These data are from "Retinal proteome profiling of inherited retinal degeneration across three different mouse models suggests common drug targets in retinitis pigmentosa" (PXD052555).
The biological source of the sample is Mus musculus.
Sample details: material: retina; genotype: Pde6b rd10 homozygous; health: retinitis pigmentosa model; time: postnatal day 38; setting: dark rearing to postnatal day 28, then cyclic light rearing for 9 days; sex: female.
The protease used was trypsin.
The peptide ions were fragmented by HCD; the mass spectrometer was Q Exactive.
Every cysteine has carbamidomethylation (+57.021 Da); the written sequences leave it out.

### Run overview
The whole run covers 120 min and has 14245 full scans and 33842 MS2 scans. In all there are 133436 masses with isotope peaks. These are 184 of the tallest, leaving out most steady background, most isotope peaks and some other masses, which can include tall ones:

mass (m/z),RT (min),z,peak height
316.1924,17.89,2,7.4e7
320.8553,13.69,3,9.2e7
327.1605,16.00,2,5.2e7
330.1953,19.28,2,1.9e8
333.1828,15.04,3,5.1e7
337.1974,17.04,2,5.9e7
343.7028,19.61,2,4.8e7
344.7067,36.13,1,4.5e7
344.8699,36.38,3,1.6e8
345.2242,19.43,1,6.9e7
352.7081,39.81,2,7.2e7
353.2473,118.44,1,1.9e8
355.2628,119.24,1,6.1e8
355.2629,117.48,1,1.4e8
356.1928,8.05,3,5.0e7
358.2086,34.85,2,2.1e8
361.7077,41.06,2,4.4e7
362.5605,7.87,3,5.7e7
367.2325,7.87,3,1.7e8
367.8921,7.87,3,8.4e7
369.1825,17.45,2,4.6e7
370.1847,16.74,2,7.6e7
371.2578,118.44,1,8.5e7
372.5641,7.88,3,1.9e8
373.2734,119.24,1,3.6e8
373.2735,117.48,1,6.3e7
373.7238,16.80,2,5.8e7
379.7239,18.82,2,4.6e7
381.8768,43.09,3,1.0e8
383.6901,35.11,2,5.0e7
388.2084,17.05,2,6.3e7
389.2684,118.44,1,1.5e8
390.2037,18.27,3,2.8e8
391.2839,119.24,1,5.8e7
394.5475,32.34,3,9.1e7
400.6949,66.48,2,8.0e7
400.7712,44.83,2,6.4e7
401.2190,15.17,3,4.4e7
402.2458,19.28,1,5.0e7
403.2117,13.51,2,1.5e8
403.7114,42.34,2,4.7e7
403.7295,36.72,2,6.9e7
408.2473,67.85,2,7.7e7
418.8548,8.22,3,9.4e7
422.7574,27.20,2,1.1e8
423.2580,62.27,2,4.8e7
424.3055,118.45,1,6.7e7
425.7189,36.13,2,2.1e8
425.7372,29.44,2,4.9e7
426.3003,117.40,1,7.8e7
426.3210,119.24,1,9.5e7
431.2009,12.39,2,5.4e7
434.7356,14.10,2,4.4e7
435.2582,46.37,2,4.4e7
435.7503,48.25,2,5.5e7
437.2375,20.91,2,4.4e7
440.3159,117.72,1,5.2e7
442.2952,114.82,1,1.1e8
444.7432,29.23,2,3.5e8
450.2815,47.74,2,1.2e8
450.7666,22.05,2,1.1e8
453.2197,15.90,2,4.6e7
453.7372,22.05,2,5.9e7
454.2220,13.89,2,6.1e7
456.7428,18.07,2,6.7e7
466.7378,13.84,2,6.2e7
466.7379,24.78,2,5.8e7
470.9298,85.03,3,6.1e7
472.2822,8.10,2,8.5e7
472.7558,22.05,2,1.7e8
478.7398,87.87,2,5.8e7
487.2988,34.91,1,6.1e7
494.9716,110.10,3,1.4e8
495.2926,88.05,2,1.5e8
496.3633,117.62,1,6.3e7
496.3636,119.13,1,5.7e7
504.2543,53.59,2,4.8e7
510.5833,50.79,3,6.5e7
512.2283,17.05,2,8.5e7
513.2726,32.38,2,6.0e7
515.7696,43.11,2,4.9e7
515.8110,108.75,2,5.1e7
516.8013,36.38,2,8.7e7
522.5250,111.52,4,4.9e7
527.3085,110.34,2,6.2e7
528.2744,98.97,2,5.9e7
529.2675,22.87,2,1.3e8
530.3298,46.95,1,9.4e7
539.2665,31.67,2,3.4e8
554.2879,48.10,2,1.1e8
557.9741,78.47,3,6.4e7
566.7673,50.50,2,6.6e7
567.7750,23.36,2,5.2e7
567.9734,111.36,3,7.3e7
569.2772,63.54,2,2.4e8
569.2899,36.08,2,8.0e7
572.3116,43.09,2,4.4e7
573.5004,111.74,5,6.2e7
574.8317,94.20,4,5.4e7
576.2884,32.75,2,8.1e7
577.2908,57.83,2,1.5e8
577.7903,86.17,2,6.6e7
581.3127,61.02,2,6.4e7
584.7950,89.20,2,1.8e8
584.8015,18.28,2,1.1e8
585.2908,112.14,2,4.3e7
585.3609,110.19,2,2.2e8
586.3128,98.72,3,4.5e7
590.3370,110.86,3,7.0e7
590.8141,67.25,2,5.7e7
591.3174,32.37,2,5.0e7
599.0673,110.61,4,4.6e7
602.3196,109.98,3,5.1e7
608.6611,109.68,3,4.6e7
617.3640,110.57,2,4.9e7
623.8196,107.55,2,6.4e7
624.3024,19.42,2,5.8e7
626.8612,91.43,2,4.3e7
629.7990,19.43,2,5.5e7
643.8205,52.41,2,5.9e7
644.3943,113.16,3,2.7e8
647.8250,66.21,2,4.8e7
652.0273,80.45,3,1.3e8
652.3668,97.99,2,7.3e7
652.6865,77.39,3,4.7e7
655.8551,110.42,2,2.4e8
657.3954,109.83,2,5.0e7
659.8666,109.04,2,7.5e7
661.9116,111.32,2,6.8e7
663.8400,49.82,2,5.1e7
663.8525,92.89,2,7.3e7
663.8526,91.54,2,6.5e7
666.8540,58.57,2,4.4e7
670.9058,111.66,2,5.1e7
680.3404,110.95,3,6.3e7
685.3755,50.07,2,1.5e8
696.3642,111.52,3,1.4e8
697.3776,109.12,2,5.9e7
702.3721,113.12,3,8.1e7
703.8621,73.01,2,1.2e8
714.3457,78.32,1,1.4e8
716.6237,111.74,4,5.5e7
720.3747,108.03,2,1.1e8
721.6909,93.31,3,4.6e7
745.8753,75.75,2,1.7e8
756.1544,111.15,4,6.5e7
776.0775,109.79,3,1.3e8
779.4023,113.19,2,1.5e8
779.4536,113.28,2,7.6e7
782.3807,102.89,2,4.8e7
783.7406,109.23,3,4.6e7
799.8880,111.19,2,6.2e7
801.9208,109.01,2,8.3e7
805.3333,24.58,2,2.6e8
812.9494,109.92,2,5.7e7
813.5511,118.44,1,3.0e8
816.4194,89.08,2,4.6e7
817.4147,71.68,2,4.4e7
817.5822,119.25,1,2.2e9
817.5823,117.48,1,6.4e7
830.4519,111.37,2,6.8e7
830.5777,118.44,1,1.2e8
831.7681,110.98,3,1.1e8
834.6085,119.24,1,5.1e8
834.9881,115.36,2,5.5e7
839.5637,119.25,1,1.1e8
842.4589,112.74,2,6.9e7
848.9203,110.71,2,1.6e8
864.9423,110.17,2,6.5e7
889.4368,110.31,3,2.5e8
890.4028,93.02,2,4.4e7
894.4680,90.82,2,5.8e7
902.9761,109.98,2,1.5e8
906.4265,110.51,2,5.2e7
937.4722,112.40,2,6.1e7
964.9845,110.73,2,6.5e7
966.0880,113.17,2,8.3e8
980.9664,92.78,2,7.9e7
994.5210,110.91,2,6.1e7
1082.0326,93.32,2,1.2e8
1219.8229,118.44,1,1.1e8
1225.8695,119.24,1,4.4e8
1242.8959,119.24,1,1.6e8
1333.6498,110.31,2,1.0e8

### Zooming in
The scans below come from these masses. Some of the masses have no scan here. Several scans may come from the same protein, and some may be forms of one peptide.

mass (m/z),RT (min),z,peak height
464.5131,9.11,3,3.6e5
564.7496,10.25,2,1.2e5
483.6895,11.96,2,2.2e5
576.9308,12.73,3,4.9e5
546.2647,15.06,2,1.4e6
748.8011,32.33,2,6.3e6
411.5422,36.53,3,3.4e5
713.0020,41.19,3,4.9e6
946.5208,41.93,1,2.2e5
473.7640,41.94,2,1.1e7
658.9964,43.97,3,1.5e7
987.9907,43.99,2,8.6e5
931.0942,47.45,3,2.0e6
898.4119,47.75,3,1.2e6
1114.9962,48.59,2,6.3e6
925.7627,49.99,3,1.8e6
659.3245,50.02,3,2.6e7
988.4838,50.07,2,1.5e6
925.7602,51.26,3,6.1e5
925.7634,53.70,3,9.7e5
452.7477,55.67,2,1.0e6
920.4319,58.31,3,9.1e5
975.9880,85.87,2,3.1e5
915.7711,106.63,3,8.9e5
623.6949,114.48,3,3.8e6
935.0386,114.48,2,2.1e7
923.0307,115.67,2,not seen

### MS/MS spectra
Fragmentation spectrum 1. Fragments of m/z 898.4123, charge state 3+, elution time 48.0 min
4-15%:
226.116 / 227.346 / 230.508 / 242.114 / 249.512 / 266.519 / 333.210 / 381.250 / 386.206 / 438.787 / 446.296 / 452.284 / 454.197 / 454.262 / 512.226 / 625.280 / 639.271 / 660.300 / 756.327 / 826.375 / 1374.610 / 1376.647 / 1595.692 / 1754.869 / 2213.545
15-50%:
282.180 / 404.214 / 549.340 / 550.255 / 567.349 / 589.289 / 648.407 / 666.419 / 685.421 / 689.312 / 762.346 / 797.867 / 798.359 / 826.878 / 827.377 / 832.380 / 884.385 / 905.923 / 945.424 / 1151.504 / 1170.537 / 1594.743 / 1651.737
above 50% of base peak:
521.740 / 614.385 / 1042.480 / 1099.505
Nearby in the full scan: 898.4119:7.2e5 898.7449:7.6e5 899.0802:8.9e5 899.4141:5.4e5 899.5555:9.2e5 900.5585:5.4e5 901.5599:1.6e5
Top hit: GAP[Oxidation]GDRGEAGPP[Oxidation]GPAGFAGP[Oxidation]P[Oxidation]GADGQP[Oxidation]GAK
Confidence: doubtful, 35%
Other possibilities: another sequence or form [leaning, 65%]
From: Collagen alpha-1(I) chain (Col1a1, P11087), if the peptide is right
Ions assigned: 1042.480 y11+; 521.740 y11++; 1099.505 y12+; 550.255 y12++; 1170.537 y13+; 1374.610 y15+; 242.114 b3+; 756.327 b8+; 827.377 b9+; 884.385 b10+; 1151.504 b13+; 660.300 b15++; 762.346 b17++; 1594.743 b18+; 797.867 b18++; 1651.737 b19+; 826.375 b19++; 226.116 internal-AGP; 826.878 b19++ isotope

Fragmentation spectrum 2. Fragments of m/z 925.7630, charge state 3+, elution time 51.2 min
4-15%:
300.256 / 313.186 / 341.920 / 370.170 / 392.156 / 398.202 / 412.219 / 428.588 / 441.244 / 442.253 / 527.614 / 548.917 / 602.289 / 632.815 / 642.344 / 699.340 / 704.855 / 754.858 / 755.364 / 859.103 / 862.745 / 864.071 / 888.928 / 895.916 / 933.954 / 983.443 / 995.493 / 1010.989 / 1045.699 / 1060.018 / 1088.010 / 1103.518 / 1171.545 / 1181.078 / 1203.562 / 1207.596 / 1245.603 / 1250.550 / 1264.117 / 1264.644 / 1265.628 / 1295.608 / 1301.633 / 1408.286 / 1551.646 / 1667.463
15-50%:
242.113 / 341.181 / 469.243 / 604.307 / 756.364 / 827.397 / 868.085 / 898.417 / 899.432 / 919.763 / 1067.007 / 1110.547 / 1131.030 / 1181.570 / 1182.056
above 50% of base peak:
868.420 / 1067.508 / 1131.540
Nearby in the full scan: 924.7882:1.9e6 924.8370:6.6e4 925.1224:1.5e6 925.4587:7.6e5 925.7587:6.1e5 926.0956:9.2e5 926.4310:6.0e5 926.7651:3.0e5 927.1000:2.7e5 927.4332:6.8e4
Top hit: QGPSGSSGERGPP[Oxidation]GP[Oxidation]MGPP[Oxidation]GLAGPPGESGR
Confidence: doubtful, 20%
Other possibilities: QGPSGSSGERGPP[Oxidation]GPM[Oxidation]GPP[Oxidation]GLAGPPGESGR [doubtful, 15%]; another sequence or form [leaning, 65%]
From: Collagen alpha-1(I) chain (Col1a1, P11087), if the peptide is right
Ions assigned for the leading candidate: 602.289 y6+; 699.340 y7+; 756.364 y8+; 827.397 y9+; 1110.547 y12+; 1207.596 y13+; 604.307 y13++; 1264.644 y14+; 632.815 y14++; 754.858 y16++; 1088.010 y23++; 1131.540 y24++; 1203.562 y26++; 1295.608 y28++; 864.071 y28+++; 370.170 b4+; 1250.550 b14-NH3+; 1551.646 b17-NH3+; 919.763 precursor-H2O+++; 242.113 internal-GPS; 412.219 internal-P[Oxidation]GLAG; 755.364 y16++ isotope

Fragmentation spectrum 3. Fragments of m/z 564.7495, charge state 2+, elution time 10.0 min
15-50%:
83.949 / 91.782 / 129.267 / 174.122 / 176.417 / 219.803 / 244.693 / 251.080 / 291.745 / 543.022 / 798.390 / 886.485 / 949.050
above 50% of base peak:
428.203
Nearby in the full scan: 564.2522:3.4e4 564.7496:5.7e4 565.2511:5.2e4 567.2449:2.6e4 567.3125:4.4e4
Top hit: QDSDEPGPQR
Confidence: tentative, 60%
Other possibilities: another sequence or form [tentative, 40%]
From: a variant or close relative of RNA-binding protein 8A (Rbm8a, Q9CWZ3), if the peptide is right
Ions assigned: 798.390 y7+

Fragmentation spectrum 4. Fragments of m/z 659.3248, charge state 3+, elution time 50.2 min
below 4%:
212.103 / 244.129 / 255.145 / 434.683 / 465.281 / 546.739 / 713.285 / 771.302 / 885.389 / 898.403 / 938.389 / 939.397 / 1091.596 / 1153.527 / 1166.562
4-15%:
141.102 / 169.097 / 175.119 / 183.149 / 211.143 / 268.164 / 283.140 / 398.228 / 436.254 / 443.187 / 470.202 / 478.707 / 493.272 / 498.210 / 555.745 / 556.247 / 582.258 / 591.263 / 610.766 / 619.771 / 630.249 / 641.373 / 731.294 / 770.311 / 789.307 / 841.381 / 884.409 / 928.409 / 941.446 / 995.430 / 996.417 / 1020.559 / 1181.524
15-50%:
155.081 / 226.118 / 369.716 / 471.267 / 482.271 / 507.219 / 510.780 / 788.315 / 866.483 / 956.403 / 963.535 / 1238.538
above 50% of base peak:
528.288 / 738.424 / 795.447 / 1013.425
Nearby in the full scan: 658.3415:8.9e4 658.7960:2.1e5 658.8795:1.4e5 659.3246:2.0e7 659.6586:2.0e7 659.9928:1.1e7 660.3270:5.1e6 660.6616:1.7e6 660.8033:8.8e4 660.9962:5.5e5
Top hit: N[Deamidated]GDRGETGPAGPAGPIGPAGAR
Confidence: fairly confident, 90%
Other possibilities: none in contention
From: Collagen alpha-1(I) chain (Col1a1, P11087)
Ions assigned: 175.119 y1+; 471.267 y5+; 528.288 y6+; 641.373 y7+; 738.424 y8+; 369.716 y8++; 795.447 y9+; 398.228 y9++; 866.483 y10+; 963.535 y11+; 482.271 y11++; 1020.559 y12+; 510.780 y12++; 1091.596 y13+; 630.249 b6+; 731.294 b7+; 788.315 b8+; 443.187 b9++; 956.403 b10+; 478.707 b10++; 1013.425 b11+; 507.219 b11++; 555.745 b12++; 1181.524 b13+; 591.263 b13++; 1238.538 b14+; 619.771 b14++; 713.285 b7-H2O+; 770.311 b8-H2O+; 938.389 b10-H2O+; 498.210 b11-H2O++; 546.739 b12-H2O++; 582.258 b13-H2O++; 610.766 b14-H2O++; 928.409 a10+; 1153.527 a13+; 141.102 internal-PA-CO; 155.081 internal-GP; 169.097 internal-PA; 183.149 internal-PI-CO; 211.143 internal-PI; 226.118 internal-GPA; 268.164 internal-GPI; 283.140 internal-GPAG; 436.254 internal-PAGPI; 556.247 b12++ isotope

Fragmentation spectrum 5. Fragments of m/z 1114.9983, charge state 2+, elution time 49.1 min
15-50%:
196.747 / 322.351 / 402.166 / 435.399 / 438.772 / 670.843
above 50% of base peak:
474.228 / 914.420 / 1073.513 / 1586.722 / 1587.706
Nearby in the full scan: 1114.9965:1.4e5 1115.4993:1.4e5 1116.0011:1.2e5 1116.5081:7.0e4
Top hit: GDTGAP[Oxidation]GAP[Oxidation]GSQGAP[Oxidation]GLQGMP[Oxidation]GER
Confidence: doubtful, 35%
Other possibilities: another sequence or form [leaning, 65%]
From: Collagen alpha-1(I) chain (Col1a1, P11087), if the peptide is right
Ions assigned: 474.228 y4+; 1073.513 y10+; 1586.722 y16+; 914.420 y19++; 402.166 b5+

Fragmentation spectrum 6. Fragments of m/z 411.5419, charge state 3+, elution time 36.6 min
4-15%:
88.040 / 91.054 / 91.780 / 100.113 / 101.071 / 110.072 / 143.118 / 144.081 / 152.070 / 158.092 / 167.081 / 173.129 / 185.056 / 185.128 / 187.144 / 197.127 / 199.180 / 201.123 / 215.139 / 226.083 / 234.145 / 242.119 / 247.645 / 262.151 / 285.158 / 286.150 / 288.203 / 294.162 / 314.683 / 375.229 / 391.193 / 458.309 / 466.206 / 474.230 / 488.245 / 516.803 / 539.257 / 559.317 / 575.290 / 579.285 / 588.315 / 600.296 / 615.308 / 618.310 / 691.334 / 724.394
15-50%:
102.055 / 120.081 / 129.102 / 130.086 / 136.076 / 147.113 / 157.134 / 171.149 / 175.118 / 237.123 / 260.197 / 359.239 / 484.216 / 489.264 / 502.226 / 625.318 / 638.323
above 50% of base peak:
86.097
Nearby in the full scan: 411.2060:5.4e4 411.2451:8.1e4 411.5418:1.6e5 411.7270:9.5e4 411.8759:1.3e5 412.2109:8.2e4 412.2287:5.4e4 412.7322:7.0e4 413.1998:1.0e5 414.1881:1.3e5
Top hit: ERESLENDLK
Confidence: confident, 99%
Other possibilities: none in contention
From: Programmed cell death 6-interacting protein (Pdcd6ip, Q9WU78)
Ions assigned: 147.113 y1+; 260.197 y2+; 375.229 y3+; 489.264 y4+; 618.310 y5+; 474.230 y8++; 286.150 b2+; 502.226 b4+; 615.308 b5+; 129.102 y1-H2O+; 130.086 y1-NH3+; 600.296 y5-H2O+; 484.216 b4-H2O+; 102.055 a1+; 86.097 Imm-L/I; 88.040 Imm-D

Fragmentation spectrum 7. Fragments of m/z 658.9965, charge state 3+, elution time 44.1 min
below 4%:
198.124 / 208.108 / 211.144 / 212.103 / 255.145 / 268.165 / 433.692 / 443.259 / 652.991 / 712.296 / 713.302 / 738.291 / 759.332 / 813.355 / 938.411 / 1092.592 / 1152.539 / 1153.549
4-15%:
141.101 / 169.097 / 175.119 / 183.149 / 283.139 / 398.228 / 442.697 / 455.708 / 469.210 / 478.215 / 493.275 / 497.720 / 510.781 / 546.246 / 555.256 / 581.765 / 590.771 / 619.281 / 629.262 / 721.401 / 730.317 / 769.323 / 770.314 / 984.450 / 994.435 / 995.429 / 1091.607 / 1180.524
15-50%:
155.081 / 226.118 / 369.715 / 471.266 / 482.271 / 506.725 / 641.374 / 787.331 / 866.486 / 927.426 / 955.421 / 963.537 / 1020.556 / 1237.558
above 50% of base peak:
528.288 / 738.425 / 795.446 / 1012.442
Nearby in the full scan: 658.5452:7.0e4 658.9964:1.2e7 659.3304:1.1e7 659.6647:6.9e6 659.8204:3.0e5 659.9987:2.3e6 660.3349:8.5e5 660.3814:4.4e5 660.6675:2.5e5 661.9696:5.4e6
Relative to scan 4, the neutral mass is about 0.98 Da lighter. The peaks in common include scan 4's y9+, y9++, y10+, y11+, y11++, y12+, y12++ and y13+. Moved by the same mass, divided by the ion's charge: scan 4's b6+ to 629.262, b7+ to 730.317, b8+ to 787.331, b9++ to 442.697, b10+ to 955.421.
Top hit: NGDRGETGPAGPAGPIGPAGAR
Confidence: confident, 99%
Other possibilities: none in contention
From: Collagen alpha-1(I) chain (Col1a1, P11087)
Ions assigned: 175.119 y1+; 471.266 y5+; 528.288 y6+; 641.374 y7+; 738.425 y8+; 369.715 y8++; 795.446 y9+; 398.228 y9++; 866.486 y10+; 963.537 y11+; 482.271 y11++; 1020.556 y12+; 510.781 y12++; 1091.607 y13+; 629.262 b6+; 730.317 b7+; 787.331 b8+; 442.697 b9++; 955.421 b10+; 478.215 b10++; 1012.442 b11+; 506.725 b11++; 555.256 b12++; 1180.524 b13+; 590.771 b13++; 1237.558 b14+; 619.281 b14++; 721.401 y8-NH3+; 712.296 b7-H2O+; 769.323 b8-H2O+; 770.314 b8-NH3+; 433.692 b9-H2O++; 469.210 b10-H2O++; 994.435 b11-H2O+; 995.429 b11-NH3+; 497.720 b11-H2O++; 546.246 b12-H2O++; 581.765 b13-H2O++; 759.332 a8+; 927.426 a10+; 984.450 a11+; 1152.539 a13+; 652.991 precursor-H2O+++; 141.101 internal-PA-CO; 155.081 internal-GP; 169.097 internal-PA; 183.149 internal-PI-CO; 211.144 internal-PI; 226.118 internal-GPA; 268.165 internal-GPI; 283.139 internal-GPAG; 493.275 internal-PAGPIG; 1153.549 a13+ isotope

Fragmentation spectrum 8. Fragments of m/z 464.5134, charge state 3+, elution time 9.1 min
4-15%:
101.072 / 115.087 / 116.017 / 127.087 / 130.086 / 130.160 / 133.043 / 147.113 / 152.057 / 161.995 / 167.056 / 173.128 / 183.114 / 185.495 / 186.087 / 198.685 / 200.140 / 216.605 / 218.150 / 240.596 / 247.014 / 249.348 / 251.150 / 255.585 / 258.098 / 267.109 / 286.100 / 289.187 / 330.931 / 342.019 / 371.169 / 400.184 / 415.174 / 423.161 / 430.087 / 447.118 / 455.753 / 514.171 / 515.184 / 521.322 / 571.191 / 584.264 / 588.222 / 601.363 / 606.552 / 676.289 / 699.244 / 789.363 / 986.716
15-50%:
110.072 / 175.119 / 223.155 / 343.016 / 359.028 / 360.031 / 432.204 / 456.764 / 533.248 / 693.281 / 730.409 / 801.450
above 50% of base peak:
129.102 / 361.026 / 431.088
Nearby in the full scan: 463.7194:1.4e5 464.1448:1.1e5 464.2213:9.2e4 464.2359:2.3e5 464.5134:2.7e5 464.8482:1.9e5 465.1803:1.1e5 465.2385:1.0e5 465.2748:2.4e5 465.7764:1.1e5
Top hit: HESCGQCTPCR
Confidence: confident, 99%
Other possibilities: none in contention
From: NADH dehydrogenase [ubiquinone] flavoprotein 1, mitochondrial (Ndufv1, Q91YT0)
Ions assigned: 175.119 y1+; 432.204 y3+; 216.605 y3++; 533.248 y4+; 693.281 y5+; 267.109 b2+; 514.171 b4+; 571.191 b5+; 286.100 b5++; 699.244 b6+; 415.174 y3-NH3+; 101.072 Imm-Q; 110.072 Imm-H; 133.043 Imm-C(cam)

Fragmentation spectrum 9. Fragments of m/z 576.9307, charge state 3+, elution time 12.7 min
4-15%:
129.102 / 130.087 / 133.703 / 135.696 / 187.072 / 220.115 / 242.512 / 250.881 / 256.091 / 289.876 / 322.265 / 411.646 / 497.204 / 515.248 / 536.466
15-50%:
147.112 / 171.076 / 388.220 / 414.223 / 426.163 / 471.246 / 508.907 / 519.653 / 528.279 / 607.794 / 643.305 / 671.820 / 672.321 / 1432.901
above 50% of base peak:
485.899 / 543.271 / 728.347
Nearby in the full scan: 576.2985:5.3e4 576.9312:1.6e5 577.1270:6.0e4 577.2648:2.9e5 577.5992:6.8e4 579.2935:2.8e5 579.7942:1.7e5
Top hit: EGSP[Oxidation]GAEGSPGRDGAP[Oxidation]GAK
Confidence: leaning, 75%
Other possibilities: another sequence or form [doubtful, 25%]
From: Collagen alpha-1(I) chain (Col1a1, P11087), if the peptide is right
Ions assigned: 147.112 y1+; 388.220 y4+; 471.246 y10++; 543.271 y12++; 607.794 y13++; 643.305 y14++; 671.820 y15++; 728.347 y16++; 485.899 y16+++; 187.072 b2+; 129.102 y1-H2O+; 130.087 y1-NH3+; 256.091 b3-H2O+; 426.163 b5-H2O+; 497.204 b6-H2O+; 171.076 internal-P[Oxidation]G

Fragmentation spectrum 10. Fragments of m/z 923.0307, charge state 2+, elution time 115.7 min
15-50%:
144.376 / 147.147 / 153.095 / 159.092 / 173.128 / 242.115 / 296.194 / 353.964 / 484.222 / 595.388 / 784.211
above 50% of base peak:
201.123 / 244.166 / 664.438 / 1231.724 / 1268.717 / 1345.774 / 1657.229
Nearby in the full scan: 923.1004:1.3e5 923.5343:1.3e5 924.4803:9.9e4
Top hit: TVLWNPEDLIPLPIPK
Confidence: fairly confident, 90%
Other possibilities: none in contention
From: Zinc finger CCCH domain-containing protein 4 (Zc3h4, Q6ZPZ3)
Ions assigned: 244.166 y2+; 664.438 y6+; 1231.724 y11+; 1345.774 y12+; 201.123 b2+; 296.194 b3-H2O+; 173.128 a2+; 159.092 Imm-W

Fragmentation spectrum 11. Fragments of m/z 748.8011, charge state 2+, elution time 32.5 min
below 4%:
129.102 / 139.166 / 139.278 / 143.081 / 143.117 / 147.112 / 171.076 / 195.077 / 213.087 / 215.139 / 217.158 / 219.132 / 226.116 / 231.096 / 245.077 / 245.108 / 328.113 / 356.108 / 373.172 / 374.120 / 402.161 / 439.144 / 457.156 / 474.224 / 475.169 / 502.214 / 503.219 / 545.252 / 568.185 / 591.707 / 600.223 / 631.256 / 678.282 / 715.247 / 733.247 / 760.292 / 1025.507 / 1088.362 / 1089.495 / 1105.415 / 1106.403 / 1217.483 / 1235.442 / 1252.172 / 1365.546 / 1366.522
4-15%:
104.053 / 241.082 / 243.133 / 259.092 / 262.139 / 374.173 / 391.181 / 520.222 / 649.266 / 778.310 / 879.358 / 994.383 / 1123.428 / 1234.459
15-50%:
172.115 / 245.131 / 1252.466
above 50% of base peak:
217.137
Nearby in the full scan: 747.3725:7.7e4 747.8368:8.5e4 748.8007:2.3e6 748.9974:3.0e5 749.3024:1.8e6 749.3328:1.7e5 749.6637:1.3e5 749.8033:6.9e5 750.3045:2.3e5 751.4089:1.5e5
Top hit: MIEEDTEEEEDK
Confidence: confident, 99%
Other possibilities: none in contention
From: Complexin-3 (Cplx3, Q8R1B5)
Ions assigned: 147.112 y1+; 262.139 y2+; 391.181 y3+; 520.222 y4+; 649.266 y5+; 778.310 y6+; 879.358 y7+; 994.383 y8+; 1123.428 y9+; 1252.466 y10+; 1365.546 y11+; 245.131 b2+; 374.173 b3+; 503.219 b4+; 1106.403 b9+; 129.102 y1-H2O+; 373.172 y3-H2O+; 502.214 y4-H2O+; 631.256 y5-H2O+; 760.292 y6-H2O+; 1105.415 y9-H2O+; 1234.459 y10-H2O+; 217.137 a2+; 213.087 internal-TE-H2O; 215.139 internal-IE-CO; 231.096 internal-TE; 241.082 internal-EE-H2O; 243.133 internal-IE; 245.077 internal-ED; 259.092 internal-EE; 356.108 internal-EED-H2O; 374.120 internal-EED; 475.169 internal-EEDT; 104.053 Imm-M

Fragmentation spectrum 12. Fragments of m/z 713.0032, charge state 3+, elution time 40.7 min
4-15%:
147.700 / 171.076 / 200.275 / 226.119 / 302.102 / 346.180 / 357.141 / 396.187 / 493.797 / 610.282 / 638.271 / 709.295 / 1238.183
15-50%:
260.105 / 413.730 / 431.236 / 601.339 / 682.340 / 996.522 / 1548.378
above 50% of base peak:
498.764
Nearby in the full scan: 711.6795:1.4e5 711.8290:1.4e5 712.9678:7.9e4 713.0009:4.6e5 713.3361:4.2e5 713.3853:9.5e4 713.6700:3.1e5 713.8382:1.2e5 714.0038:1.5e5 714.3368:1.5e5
Top hit: GSP[Oxidation]GADGPAGSP[Oxidation]GTP[Oxidation]GPQGIAGQR
Confidence: doubtful, 35%
Other possibilities: another sequence or form [leaning, 65%]
From: Collagen alpha-1(I) chain (Col1a1, P11087), if the peptide is right
Ions assigned: 431.236 y4+; 601.339 y6+; 413.730 y8++; 996.522 y10+; 498.764 y10++; 171.076 internal-P[Oxidation]G; 226.119 internal-PQ; 357.141 internal-P[Oxidation]GAD; 396.187 internal-P[Oxidation]GPQ

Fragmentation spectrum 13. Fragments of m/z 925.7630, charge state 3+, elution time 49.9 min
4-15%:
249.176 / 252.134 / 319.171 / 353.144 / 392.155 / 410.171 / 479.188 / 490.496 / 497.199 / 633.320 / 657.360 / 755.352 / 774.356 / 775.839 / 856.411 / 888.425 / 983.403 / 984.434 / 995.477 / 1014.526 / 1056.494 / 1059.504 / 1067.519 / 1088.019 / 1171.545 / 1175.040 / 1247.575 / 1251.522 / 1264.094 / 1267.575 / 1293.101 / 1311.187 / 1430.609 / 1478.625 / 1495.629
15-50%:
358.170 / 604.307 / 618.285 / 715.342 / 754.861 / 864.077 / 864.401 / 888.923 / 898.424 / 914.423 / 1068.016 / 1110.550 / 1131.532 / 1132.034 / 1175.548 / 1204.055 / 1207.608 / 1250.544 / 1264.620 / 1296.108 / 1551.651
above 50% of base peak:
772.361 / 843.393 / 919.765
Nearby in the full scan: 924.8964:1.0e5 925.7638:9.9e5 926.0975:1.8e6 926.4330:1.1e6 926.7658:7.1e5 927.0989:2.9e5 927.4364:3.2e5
Top hit: QGPSGSSGERGPP[Oxidation]GP[Oxidation]MGPPGLAGPP[Oxidation]GESGR
Confidence: doubtful, 20%
Other possibilities: QGPSGSSGERGPP[Oxidation]GPM[Oxidation]GPPGLAGPP[Oxidation]GESGR [doubtful, 15%]; another sequence or form [leaning, 65%]
From: Collagen alpha-1(I) chain (Col1a1, P11087), if the peptide is right
Ions assigned for the leading candidate: 319.171 y3+; 618.285 y6+; 715.342 y7+; 358.170 y7++; 772.361 y8+; 843.393 y9+; 1110.550 y12+; 1207.608 y13+; 604.307 y13++; 1264.620 y14+; 754.861 y16++; 888.425 y19++; 1059.504 y22++; 1088.019 y23++; 1131.532 y24++; 1175.040 y25++; 1267.575 b14+; 995.477 y11-H2O+; 774.356 y17-H2O++; 353.144 b4-NH3+; 410.171 b5-NH3+; 497.199 b6-NH3+; 983.403 b11-NH3+; 1250.544 b14-NH3+; 1551.651 b17-NH3+; 775.839 b17-H2O++; 919.765 precursor-H2O+++; 252.134 internal-GPP; 1132.034 y24++ isotope; 1175.548 y25++ isotope

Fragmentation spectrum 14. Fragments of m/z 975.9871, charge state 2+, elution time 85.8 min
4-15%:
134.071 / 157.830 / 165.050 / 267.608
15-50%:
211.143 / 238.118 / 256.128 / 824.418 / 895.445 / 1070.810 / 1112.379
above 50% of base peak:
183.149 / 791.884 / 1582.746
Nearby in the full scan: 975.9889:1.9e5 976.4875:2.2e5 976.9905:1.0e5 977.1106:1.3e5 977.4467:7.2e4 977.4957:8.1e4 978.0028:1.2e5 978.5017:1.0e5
Top hit: GTPIPDSSSTLASGEFTGVK
Confidence: tentative, 60%
Other possibilities: another sequence or form [tentative, 40%]
From: Epidermal growth factor receptor substrate 15-like 1 (Eps15l1, Q60902), if the peptide is right
Ions assigned: 824.418 y8+; 895.445 y9+; 1582.746 y16+; 791.884 y16++; 256.128 b3+; 238.118 b3-H2O+; 183.149 internal-PI-CO; 211.143 internal-PI

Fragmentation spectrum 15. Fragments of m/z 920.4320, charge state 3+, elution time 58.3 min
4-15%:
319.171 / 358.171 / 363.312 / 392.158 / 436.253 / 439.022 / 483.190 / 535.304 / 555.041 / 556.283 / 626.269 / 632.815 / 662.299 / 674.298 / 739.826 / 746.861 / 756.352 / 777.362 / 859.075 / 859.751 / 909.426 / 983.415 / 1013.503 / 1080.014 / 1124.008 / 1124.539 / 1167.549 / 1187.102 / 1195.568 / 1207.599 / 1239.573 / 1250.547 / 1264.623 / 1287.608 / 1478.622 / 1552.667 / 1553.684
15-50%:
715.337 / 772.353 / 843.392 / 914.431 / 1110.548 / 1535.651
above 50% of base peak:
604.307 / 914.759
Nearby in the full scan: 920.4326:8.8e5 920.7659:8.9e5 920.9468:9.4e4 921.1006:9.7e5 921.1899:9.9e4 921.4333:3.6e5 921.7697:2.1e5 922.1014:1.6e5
Top hit: QGPSGSSGERGPP[Oxidation]GPMGPPGLAGPP[Oxidation]GESGR
Confidence: doubtful, 35%
Other possibilities: another sequence or form [leaning, 65%]
From: Collagen alpha-1(I) chain (Col1a1, P11087), if the peptide is right
Ions assigned: 319.171 y3+; 715.337 y7+; 358.171 y7++; 772.353 y8+; 843.392 y9+; 1013.503 y11+; 1110.548 y12+; 1207.599 y13+; 604.307 y13++; 1264.623 y14+; 632.815 y14++; 746.861 y16++; 1080.014 y23++; 1195.568 y26++; 1287.608 y28++; 1552.667 b17+; 983.415 b11-NH3+; 1250.547 b14-NH3+; 674.298 b15-NH3++; 1478.622 b16-NH3+; 739.826 b16-NH3++; 1535.651 b17-NH3+; 914.431 precursor-H2O+++; 914.759 precursor-NH3+++; 436.253 internal-PPGLA; 1553.684 b17+ isotope

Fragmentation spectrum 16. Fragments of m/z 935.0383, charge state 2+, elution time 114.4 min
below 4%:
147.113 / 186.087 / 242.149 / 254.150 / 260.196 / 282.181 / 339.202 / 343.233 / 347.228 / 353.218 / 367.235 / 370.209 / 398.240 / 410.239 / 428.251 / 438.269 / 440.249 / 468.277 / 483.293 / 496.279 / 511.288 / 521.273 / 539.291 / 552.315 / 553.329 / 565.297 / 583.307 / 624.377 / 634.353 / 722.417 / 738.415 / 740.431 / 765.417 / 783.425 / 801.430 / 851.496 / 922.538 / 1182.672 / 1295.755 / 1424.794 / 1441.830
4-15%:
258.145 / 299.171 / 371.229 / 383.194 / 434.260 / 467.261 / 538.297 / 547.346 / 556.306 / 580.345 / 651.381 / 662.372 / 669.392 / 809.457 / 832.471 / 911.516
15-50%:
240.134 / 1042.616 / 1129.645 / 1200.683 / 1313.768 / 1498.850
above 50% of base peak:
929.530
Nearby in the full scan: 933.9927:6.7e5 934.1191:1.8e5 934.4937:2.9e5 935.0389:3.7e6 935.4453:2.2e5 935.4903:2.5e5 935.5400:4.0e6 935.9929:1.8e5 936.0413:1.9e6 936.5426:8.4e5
Top hit: ASVLGQLASLPGLDLSSLK
Confidence: confident, 99%
Other possibilities: none in contention
From: Complexin-3 (Cplx3, Q8R1B5)
Ions assigned: 147.113 y1+; 260.196 y2+; 347.228 y3+; 434.260 y4+; 547.346 y5+; 662.372 y6+; 832.471 y8+; 929.530 y9+; 1042.616 y10+; 1129.645 y11+; 1200.683 y12+; 1313.768 y13+; 1441.830 y14+; 1498.850 y15+; 258.145 b3+; 371.229 b4+; 428.251 b5+; 556.306 b6+; 669.392 b7+; 740.431 b8+; 911.516 y9-H2O+; 1182.672 y12-H2O+; 1295.755 y13-H2O+; 1424.794 y14-NH3+; 240.134 b3-H2O+; 353.218 b4-H2O+; 410.239 b5-H2O+; 538.297 b6-H2O+; 651.381 b7-H2O+; 722.417 b8-H2O+; 809.457 b9-H2O+; 922.538 b10-H2O+; 343.233 a4+; 186.087 internal-GQ; 242.149 internal-QL; 299.171 internal-LGQ; 370.209 internal-GQLA; 383.194 internal-PGLD; 398.240 internal-VLGQ; 496.279 internal-PGLDL; 583.307 internal-PGLDLS

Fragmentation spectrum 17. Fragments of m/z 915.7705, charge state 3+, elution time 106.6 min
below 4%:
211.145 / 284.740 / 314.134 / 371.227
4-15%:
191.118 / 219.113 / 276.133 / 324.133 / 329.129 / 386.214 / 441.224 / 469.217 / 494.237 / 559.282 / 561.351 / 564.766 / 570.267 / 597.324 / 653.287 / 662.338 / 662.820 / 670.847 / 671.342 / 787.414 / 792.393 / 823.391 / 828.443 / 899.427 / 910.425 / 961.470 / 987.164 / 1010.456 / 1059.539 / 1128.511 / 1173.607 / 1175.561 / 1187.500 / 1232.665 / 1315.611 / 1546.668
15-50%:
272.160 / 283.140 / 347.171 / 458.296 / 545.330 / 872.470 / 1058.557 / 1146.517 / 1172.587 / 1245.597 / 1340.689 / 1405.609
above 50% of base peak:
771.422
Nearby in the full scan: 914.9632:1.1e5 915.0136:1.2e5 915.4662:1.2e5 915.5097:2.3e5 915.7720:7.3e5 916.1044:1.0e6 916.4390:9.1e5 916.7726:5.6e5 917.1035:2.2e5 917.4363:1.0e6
Top hit: AFQFVETHGEVCPANWTPESPTIK
Confidence: confident, 99%
Other possibilities: none in contention
From: Thioredoxin-dependent peroxide reductase, mitochondrial (Prdx3, P20108)
Ions assigned: 458.296 y4+; 545.330 y5+; 771.422 y7+; 386.214 y7++; 872.470 y8+; 1058.557 y9+; 1172.587 y10+; 1340.689 y12+; 670.847 y12++; 219.113 b2+; 347.171 b3+; 494.237 b4+; 823.391 b7+; 1146.517 b10+; 1245.597 b11+; 1405.609 b12+; 662.338 y12-NH3++; 1128.511 b10-H2O+; 564.766 b10-H2O++; 191.118 a2+; 276.133 internal-FQ; 283.140 internal-PAN; 314.134 internal-PES; 329.129 internal-CPA; 469.217 internal-PANW; 570.267 internal-PANWT

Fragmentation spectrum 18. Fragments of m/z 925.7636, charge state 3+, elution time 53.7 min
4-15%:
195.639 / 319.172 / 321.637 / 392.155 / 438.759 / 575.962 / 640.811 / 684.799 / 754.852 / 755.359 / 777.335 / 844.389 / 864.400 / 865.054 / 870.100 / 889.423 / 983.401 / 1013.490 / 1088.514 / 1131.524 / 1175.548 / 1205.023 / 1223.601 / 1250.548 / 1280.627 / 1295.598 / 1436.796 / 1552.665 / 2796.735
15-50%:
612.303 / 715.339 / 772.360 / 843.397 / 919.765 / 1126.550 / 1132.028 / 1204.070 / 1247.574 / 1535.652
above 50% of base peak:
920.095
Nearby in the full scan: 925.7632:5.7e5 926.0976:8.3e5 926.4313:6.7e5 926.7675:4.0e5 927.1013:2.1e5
Top hit: QGPSGSSGERGPP[Oxidation]GPMGPP[Oxidation]GLAGPP[Oxidation]GESGR
Confidence: doubtful, 35%
Other possibilities: another sequence or form [leaning, 65%]
From: Collagen alpha-1(I) chain (Col1a1, P11087), if the peptide is right
Ions assigned: 319.172 y3+; 715.339 y7+; 772.360 y8+; 843.397 y9+; 1013.490 y11+; 1126.550 y12+; 1223.601 y13+; 612.303 y13++; 1280.627 y14+; 640.811 y14++; 754.852 y16++; 1131.524 y24++; 1295.598 y28++; 1552.665 b17+; 983.401 b11-NH3+; 1250.548 b14-NH3+; 1535.652 b17-NH3+; 919.765 precursor-H2O+++; 920.095 precursor-NH3+++; 755.359 y16++ isotope; 1132.028 y24++ isotope

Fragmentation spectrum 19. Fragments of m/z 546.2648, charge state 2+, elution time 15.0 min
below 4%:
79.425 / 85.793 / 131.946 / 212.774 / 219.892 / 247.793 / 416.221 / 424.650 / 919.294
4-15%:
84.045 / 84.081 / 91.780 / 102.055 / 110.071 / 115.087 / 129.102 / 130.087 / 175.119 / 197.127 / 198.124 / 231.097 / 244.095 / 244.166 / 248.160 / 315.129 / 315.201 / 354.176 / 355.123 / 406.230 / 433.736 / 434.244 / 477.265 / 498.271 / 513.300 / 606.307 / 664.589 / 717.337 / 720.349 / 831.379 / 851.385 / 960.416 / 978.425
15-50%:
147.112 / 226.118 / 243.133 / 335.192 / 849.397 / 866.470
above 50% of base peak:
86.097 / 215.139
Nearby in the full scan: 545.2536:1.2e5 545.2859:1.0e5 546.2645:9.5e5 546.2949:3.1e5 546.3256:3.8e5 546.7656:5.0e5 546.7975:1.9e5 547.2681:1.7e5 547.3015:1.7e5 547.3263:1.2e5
Top hit: LEENEAASTK
Confidence: confident, 99%
Other possibilities: none in contention
From: SUMO-activating enzyme subunit 2 (Uba2, Q9Z1F9)
Ions assigned: 147.112 y1+; 248.160 y2+; 335.192 y3+; 406.230 y4+; 477.265 y5+; 606.307 y6+; 720.349 y7+; 849.397 y8+; 978.425 y9+; 243.133 b2+; 129.102 y1-H2O+; 130.087 y1-NH3+; 831.379 y8-H2O+; 960.416 y9-H2O+; 215.139 a2+; 244.095 internal-EN; 315.129 internal-NEA; 84.045 Imm-E-H2O; 84.081 Imm-K-NH3; 86.097 Imm-L/I; 102.055 Imm-E

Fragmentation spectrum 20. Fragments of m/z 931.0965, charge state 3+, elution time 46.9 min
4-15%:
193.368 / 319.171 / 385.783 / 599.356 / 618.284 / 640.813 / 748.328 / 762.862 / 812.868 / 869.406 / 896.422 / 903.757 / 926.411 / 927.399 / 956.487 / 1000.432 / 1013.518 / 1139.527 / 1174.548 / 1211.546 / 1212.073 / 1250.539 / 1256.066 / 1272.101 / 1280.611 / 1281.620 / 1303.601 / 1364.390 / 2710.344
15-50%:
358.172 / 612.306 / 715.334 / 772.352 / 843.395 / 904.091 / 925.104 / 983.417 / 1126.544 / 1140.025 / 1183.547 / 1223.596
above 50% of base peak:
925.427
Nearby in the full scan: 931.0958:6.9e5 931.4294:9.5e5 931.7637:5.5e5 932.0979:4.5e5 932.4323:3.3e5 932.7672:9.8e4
Top hit: QGPSGSSGERGPP[Oxidation]GP[Oxidation]MGPP[Oxidation]GLAGPP[Oxidation]GESGR
Confidence: tentative, 40%
Other possibilities: QGPSGSSGERGPP[Oxidation]GPM[Oxidation]GPP[Oxidation]GLAGPP[Oxidation]GESGR [doubtful, 30%]; another sequence or form [doubtful, 30%]
From: Collagen alpha-1(I) chain (Col1a1, P11087), if the peptide is right
Ions assigned for the leading candidate: 319.171 y3+; 618.284 y6+; 715.334 y7+; 358.172 y7++; 772.352 y8+; 843.395 y9+; 956.487 y10+; 1013.518 y11+; 1126.544 y12+; 1223.596 y13+; 612.306 y13++; 1280.611 y14+; 640.813 y14++; 762.862 y16++; 896.422 y19++; 1139.527 y24++; 1211.546 y26++; 1303.601 y28++; 1000.432 b11+; 1174.548 y25-NH3++; 926.411 b10-NH3+; 983.417 b11-NH3+; 1250.539 b14-NH3+; 925.104 precursor-H2O+++; 925.427 precursor-NH3+++; 1140.025 y24++ isotope; 1281.620 y14+ isotope

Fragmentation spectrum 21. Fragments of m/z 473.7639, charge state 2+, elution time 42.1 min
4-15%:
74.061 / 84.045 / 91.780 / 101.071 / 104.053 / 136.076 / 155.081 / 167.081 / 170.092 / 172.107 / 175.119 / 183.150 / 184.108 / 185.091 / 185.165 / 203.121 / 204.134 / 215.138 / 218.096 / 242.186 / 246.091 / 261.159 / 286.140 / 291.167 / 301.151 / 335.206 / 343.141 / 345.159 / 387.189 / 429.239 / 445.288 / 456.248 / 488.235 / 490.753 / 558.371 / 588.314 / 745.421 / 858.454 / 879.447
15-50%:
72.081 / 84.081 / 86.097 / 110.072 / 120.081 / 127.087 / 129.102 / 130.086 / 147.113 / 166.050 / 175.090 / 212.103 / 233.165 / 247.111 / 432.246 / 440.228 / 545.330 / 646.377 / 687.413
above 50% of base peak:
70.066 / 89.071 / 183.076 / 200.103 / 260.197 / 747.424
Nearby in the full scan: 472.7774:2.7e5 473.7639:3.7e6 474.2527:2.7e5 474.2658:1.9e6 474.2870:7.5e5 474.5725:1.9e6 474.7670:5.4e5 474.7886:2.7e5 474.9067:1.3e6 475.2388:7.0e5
Top hit: AQTTLGDLK
Confidence: confident, 99%
Other possibilities: none in contention
From: Complexin-3 (Cplx3, Q8R1B5)
Ions assigned: 147.113 y1+; 260.197 y2+; 432.246 y4+; 545.330 y5+; 646.377 y6+; 747.424 y7+; 200.103 b2+; 301.151 b3+; 129.102 y1-H2O+; 130.086 y1-NH3+; 242.186 y2-H2O+; 858.454 y8-NH3+; 429.239 y8-H2O++; 183.076 b2-NH3+; 172.107 a2+; 286.140 internal-LGD; 387.189 internal-TLGD; 74.061 Imm-T; 84.045 Imm-Q-NH3; 84.081 Imm-K-NH3; 86.097 Imm-L/I; 101.071 Imm-Q

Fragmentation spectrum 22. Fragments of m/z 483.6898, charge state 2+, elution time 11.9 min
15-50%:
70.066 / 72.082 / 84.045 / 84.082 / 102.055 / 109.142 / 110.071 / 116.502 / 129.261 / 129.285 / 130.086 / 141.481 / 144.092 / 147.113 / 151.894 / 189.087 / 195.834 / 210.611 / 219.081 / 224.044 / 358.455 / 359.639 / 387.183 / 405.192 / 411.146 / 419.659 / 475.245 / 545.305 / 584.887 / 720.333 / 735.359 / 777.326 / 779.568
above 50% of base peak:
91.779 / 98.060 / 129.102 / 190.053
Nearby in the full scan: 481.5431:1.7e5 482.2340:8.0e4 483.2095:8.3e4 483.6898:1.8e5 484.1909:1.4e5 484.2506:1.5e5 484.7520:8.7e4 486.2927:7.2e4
Top hit: [Acetyl]-M[Oxidation]DQEEEK
Confidence: confident, 98%
Other possibilities: none in contention
From: Purkinje cell protein 2 (L7) (Pcp2, A8IK50)
Ions assigned: 147.113 y1+; 405.192 y3+; 777.326 y6+; 190.053 b1+; 129.102 y1-H2O+; 130.086 y1-NH3+; 387.183 y3-H2O+; 84.045 Imm-E-H2O; 84.082 Imm-K-NH3; 102.055 Imm-E

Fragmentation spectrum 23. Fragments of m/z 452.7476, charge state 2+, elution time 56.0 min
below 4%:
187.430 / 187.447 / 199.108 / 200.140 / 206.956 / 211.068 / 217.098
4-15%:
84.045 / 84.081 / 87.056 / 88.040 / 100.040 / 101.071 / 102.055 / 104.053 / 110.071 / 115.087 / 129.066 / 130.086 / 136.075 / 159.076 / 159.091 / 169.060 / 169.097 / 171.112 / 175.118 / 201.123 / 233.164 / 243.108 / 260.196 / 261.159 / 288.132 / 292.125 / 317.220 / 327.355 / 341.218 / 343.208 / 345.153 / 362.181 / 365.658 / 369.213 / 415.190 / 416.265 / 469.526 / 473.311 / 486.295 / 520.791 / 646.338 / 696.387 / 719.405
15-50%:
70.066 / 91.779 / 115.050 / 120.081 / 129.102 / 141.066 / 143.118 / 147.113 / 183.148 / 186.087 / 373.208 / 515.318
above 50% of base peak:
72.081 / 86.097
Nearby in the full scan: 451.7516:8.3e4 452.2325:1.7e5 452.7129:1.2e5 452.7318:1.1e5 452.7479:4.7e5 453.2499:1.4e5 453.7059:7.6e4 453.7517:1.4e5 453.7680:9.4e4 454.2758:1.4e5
Top hit: GGAGFPTGLK
Confidence: confident, 99%
Other possibilities: none in contention
From: NADH dehydrogenase [ubiquinone] flavoprotein 1, mitochondrial (Ndufv1, Q91YT0)
Ions assigned: 147.113 y1+; 260.196 y2+; 317.220 y3+; 515.318 y5+; 719.405 y7+; 115.050 b2+; 186.087 b3+; 243.108 b4+; 129.102 y1-H2O+; 130.086 y1-NH3+; 87.056 a2+; 101.071 internal-GA-CO; 129.066 internal-GA; 141.066 internal-TG-H2O; 143.118 internal-GL-CO; 159.076 internal-TG; 171.112 internal-GL; 199.108 internal-PT; 369.213 internal-PTGL; 70.066 Imm-P; 84.081 Imm-K-NH3; 86.097 Imm-L/I; 120.081 Imm-F

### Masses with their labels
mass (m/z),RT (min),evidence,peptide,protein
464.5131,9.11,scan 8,HESCGQCTPCR,Ndufv1
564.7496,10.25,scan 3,QDSDEPGPQR (uncertain),"a variant or close relative of Rbm8a, if the peptide is right"
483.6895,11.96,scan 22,[Acetyl]-M[Oxidation]DQEEEK,Pcp2
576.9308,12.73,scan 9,EGSP[Oxidation]GAEGSPGRDGAP[Oxidation]GAK (uncertain),"Col1a1, if the peptide is right"
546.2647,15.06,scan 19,LEENEAASTK,Uba2
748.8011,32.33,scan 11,MIEEDTEEEEDK,Cplx3
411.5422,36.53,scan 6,ERESLENDLK,Pdcd6ip
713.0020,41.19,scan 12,GSP[Oxidation]GADGPAGSP[Oxidation]GTP[Oxidation]GPQGIAGQR (only a guess),"Col1a1, if the peptide is right"
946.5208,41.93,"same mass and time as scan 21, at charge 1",AQTTLGDLK,Cplx3
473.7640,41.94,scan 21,AQTTLGDLK,Cplx3
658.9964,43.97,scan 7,NGDRGETGPAGPAGPIGPAGAR,Col1a1
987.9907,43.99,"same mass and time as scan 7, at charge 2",NGDRGETGPAGPAGPIGPAGAR,Col1a1
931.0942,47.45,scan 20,QGPSGSSGERGPP[Oxidation]GP[Oxidation]MGPP[Oxidation]GLAGPP[Oxidation]GESGR (only a guess),"Col1a1, if the peptide is right"
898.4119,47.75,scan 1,GAP[Oxidation]GDRGEAGPP[Oxidation]GPAGFAGP[Oxidation]P[Oxidation]GADGQP[Oxidation]GAK (only a guess),"Col1a1, if the peptide is right"
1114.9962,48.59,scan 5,GDTGAP[Oxidation]GAP[Oxidation]GSQGAP[Oxidation]GLQGMP[Oxidation]GER (only a guess),"Col1a1, if the peptide is right"
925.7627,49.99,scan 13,QGPSGSSGERGPP[Oxidation]GP[Oxidation]MGPPGLAGPP[Oxidation]GESGR (only a guess),"Col1a1, if the peptide is right"
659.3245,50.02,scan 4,N[Deamidated]GDRGETGPAGPAGPIGPAGAR,Col1a1
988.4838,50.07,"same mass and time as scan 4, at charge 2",N[Deamidated]GDRGETGPAGPAGPIGPAGAR,Col1a1
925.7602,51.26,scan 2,QGPSGSSGERGPP[Oxidation]GP[Oxidation]MGPP[Oxidation]GLAGPPGESGR (only a guess),"Col1a1, if the peptide is right"
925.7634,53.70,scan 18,QGPSGSSGERGPP[Oxidation]GPMGPP[Oxidation]GLAGPP[Oxidation]GESGR (only a guess),"Col1a1, if the peptide is right"
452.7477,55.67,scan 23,GGAGFPTGLK,Ndufv1
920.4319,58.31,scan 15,QGPSGSSGERGPP[Oxidation]GPMGPPGLAGPP[Oxidation]GESGR (only a guess),"Col1a1, if the peptide is right"
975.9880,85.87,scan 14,GTPIPDSSSTLASGEFTGVK (uncertain),"Eps15l1, if the peptide is right"
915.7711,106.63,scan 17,AFQFVETHGEVCPANWTPESPTIK,Prdx3
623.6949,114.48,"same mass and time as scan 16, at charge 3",ASVLGQLASLPGLDLSSLK,Cplx3
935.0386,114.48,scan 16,ASVLGQLASLPGLDLSSLK,Cplx3
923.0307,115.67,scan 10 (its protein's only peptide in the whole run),TVLWNPEDLIPLPIPK,Zc3h4 (rests on one peptide)

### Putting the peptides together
- Scans 8 and 23: 2 peptides of NADH dehydrogenase [ubiquinone] flavoprotein 1, mitochondrial (Ndufv1, Q91YT0). These scans cover residues 89-98 and 376-386 of its 464 residues.
- Scans 11, 16 and 21: 3 peptides of Complexin-3 (Cplx3, Q8R1B5). These scans cover residues 108-138 and 141-149 of its 158 residues.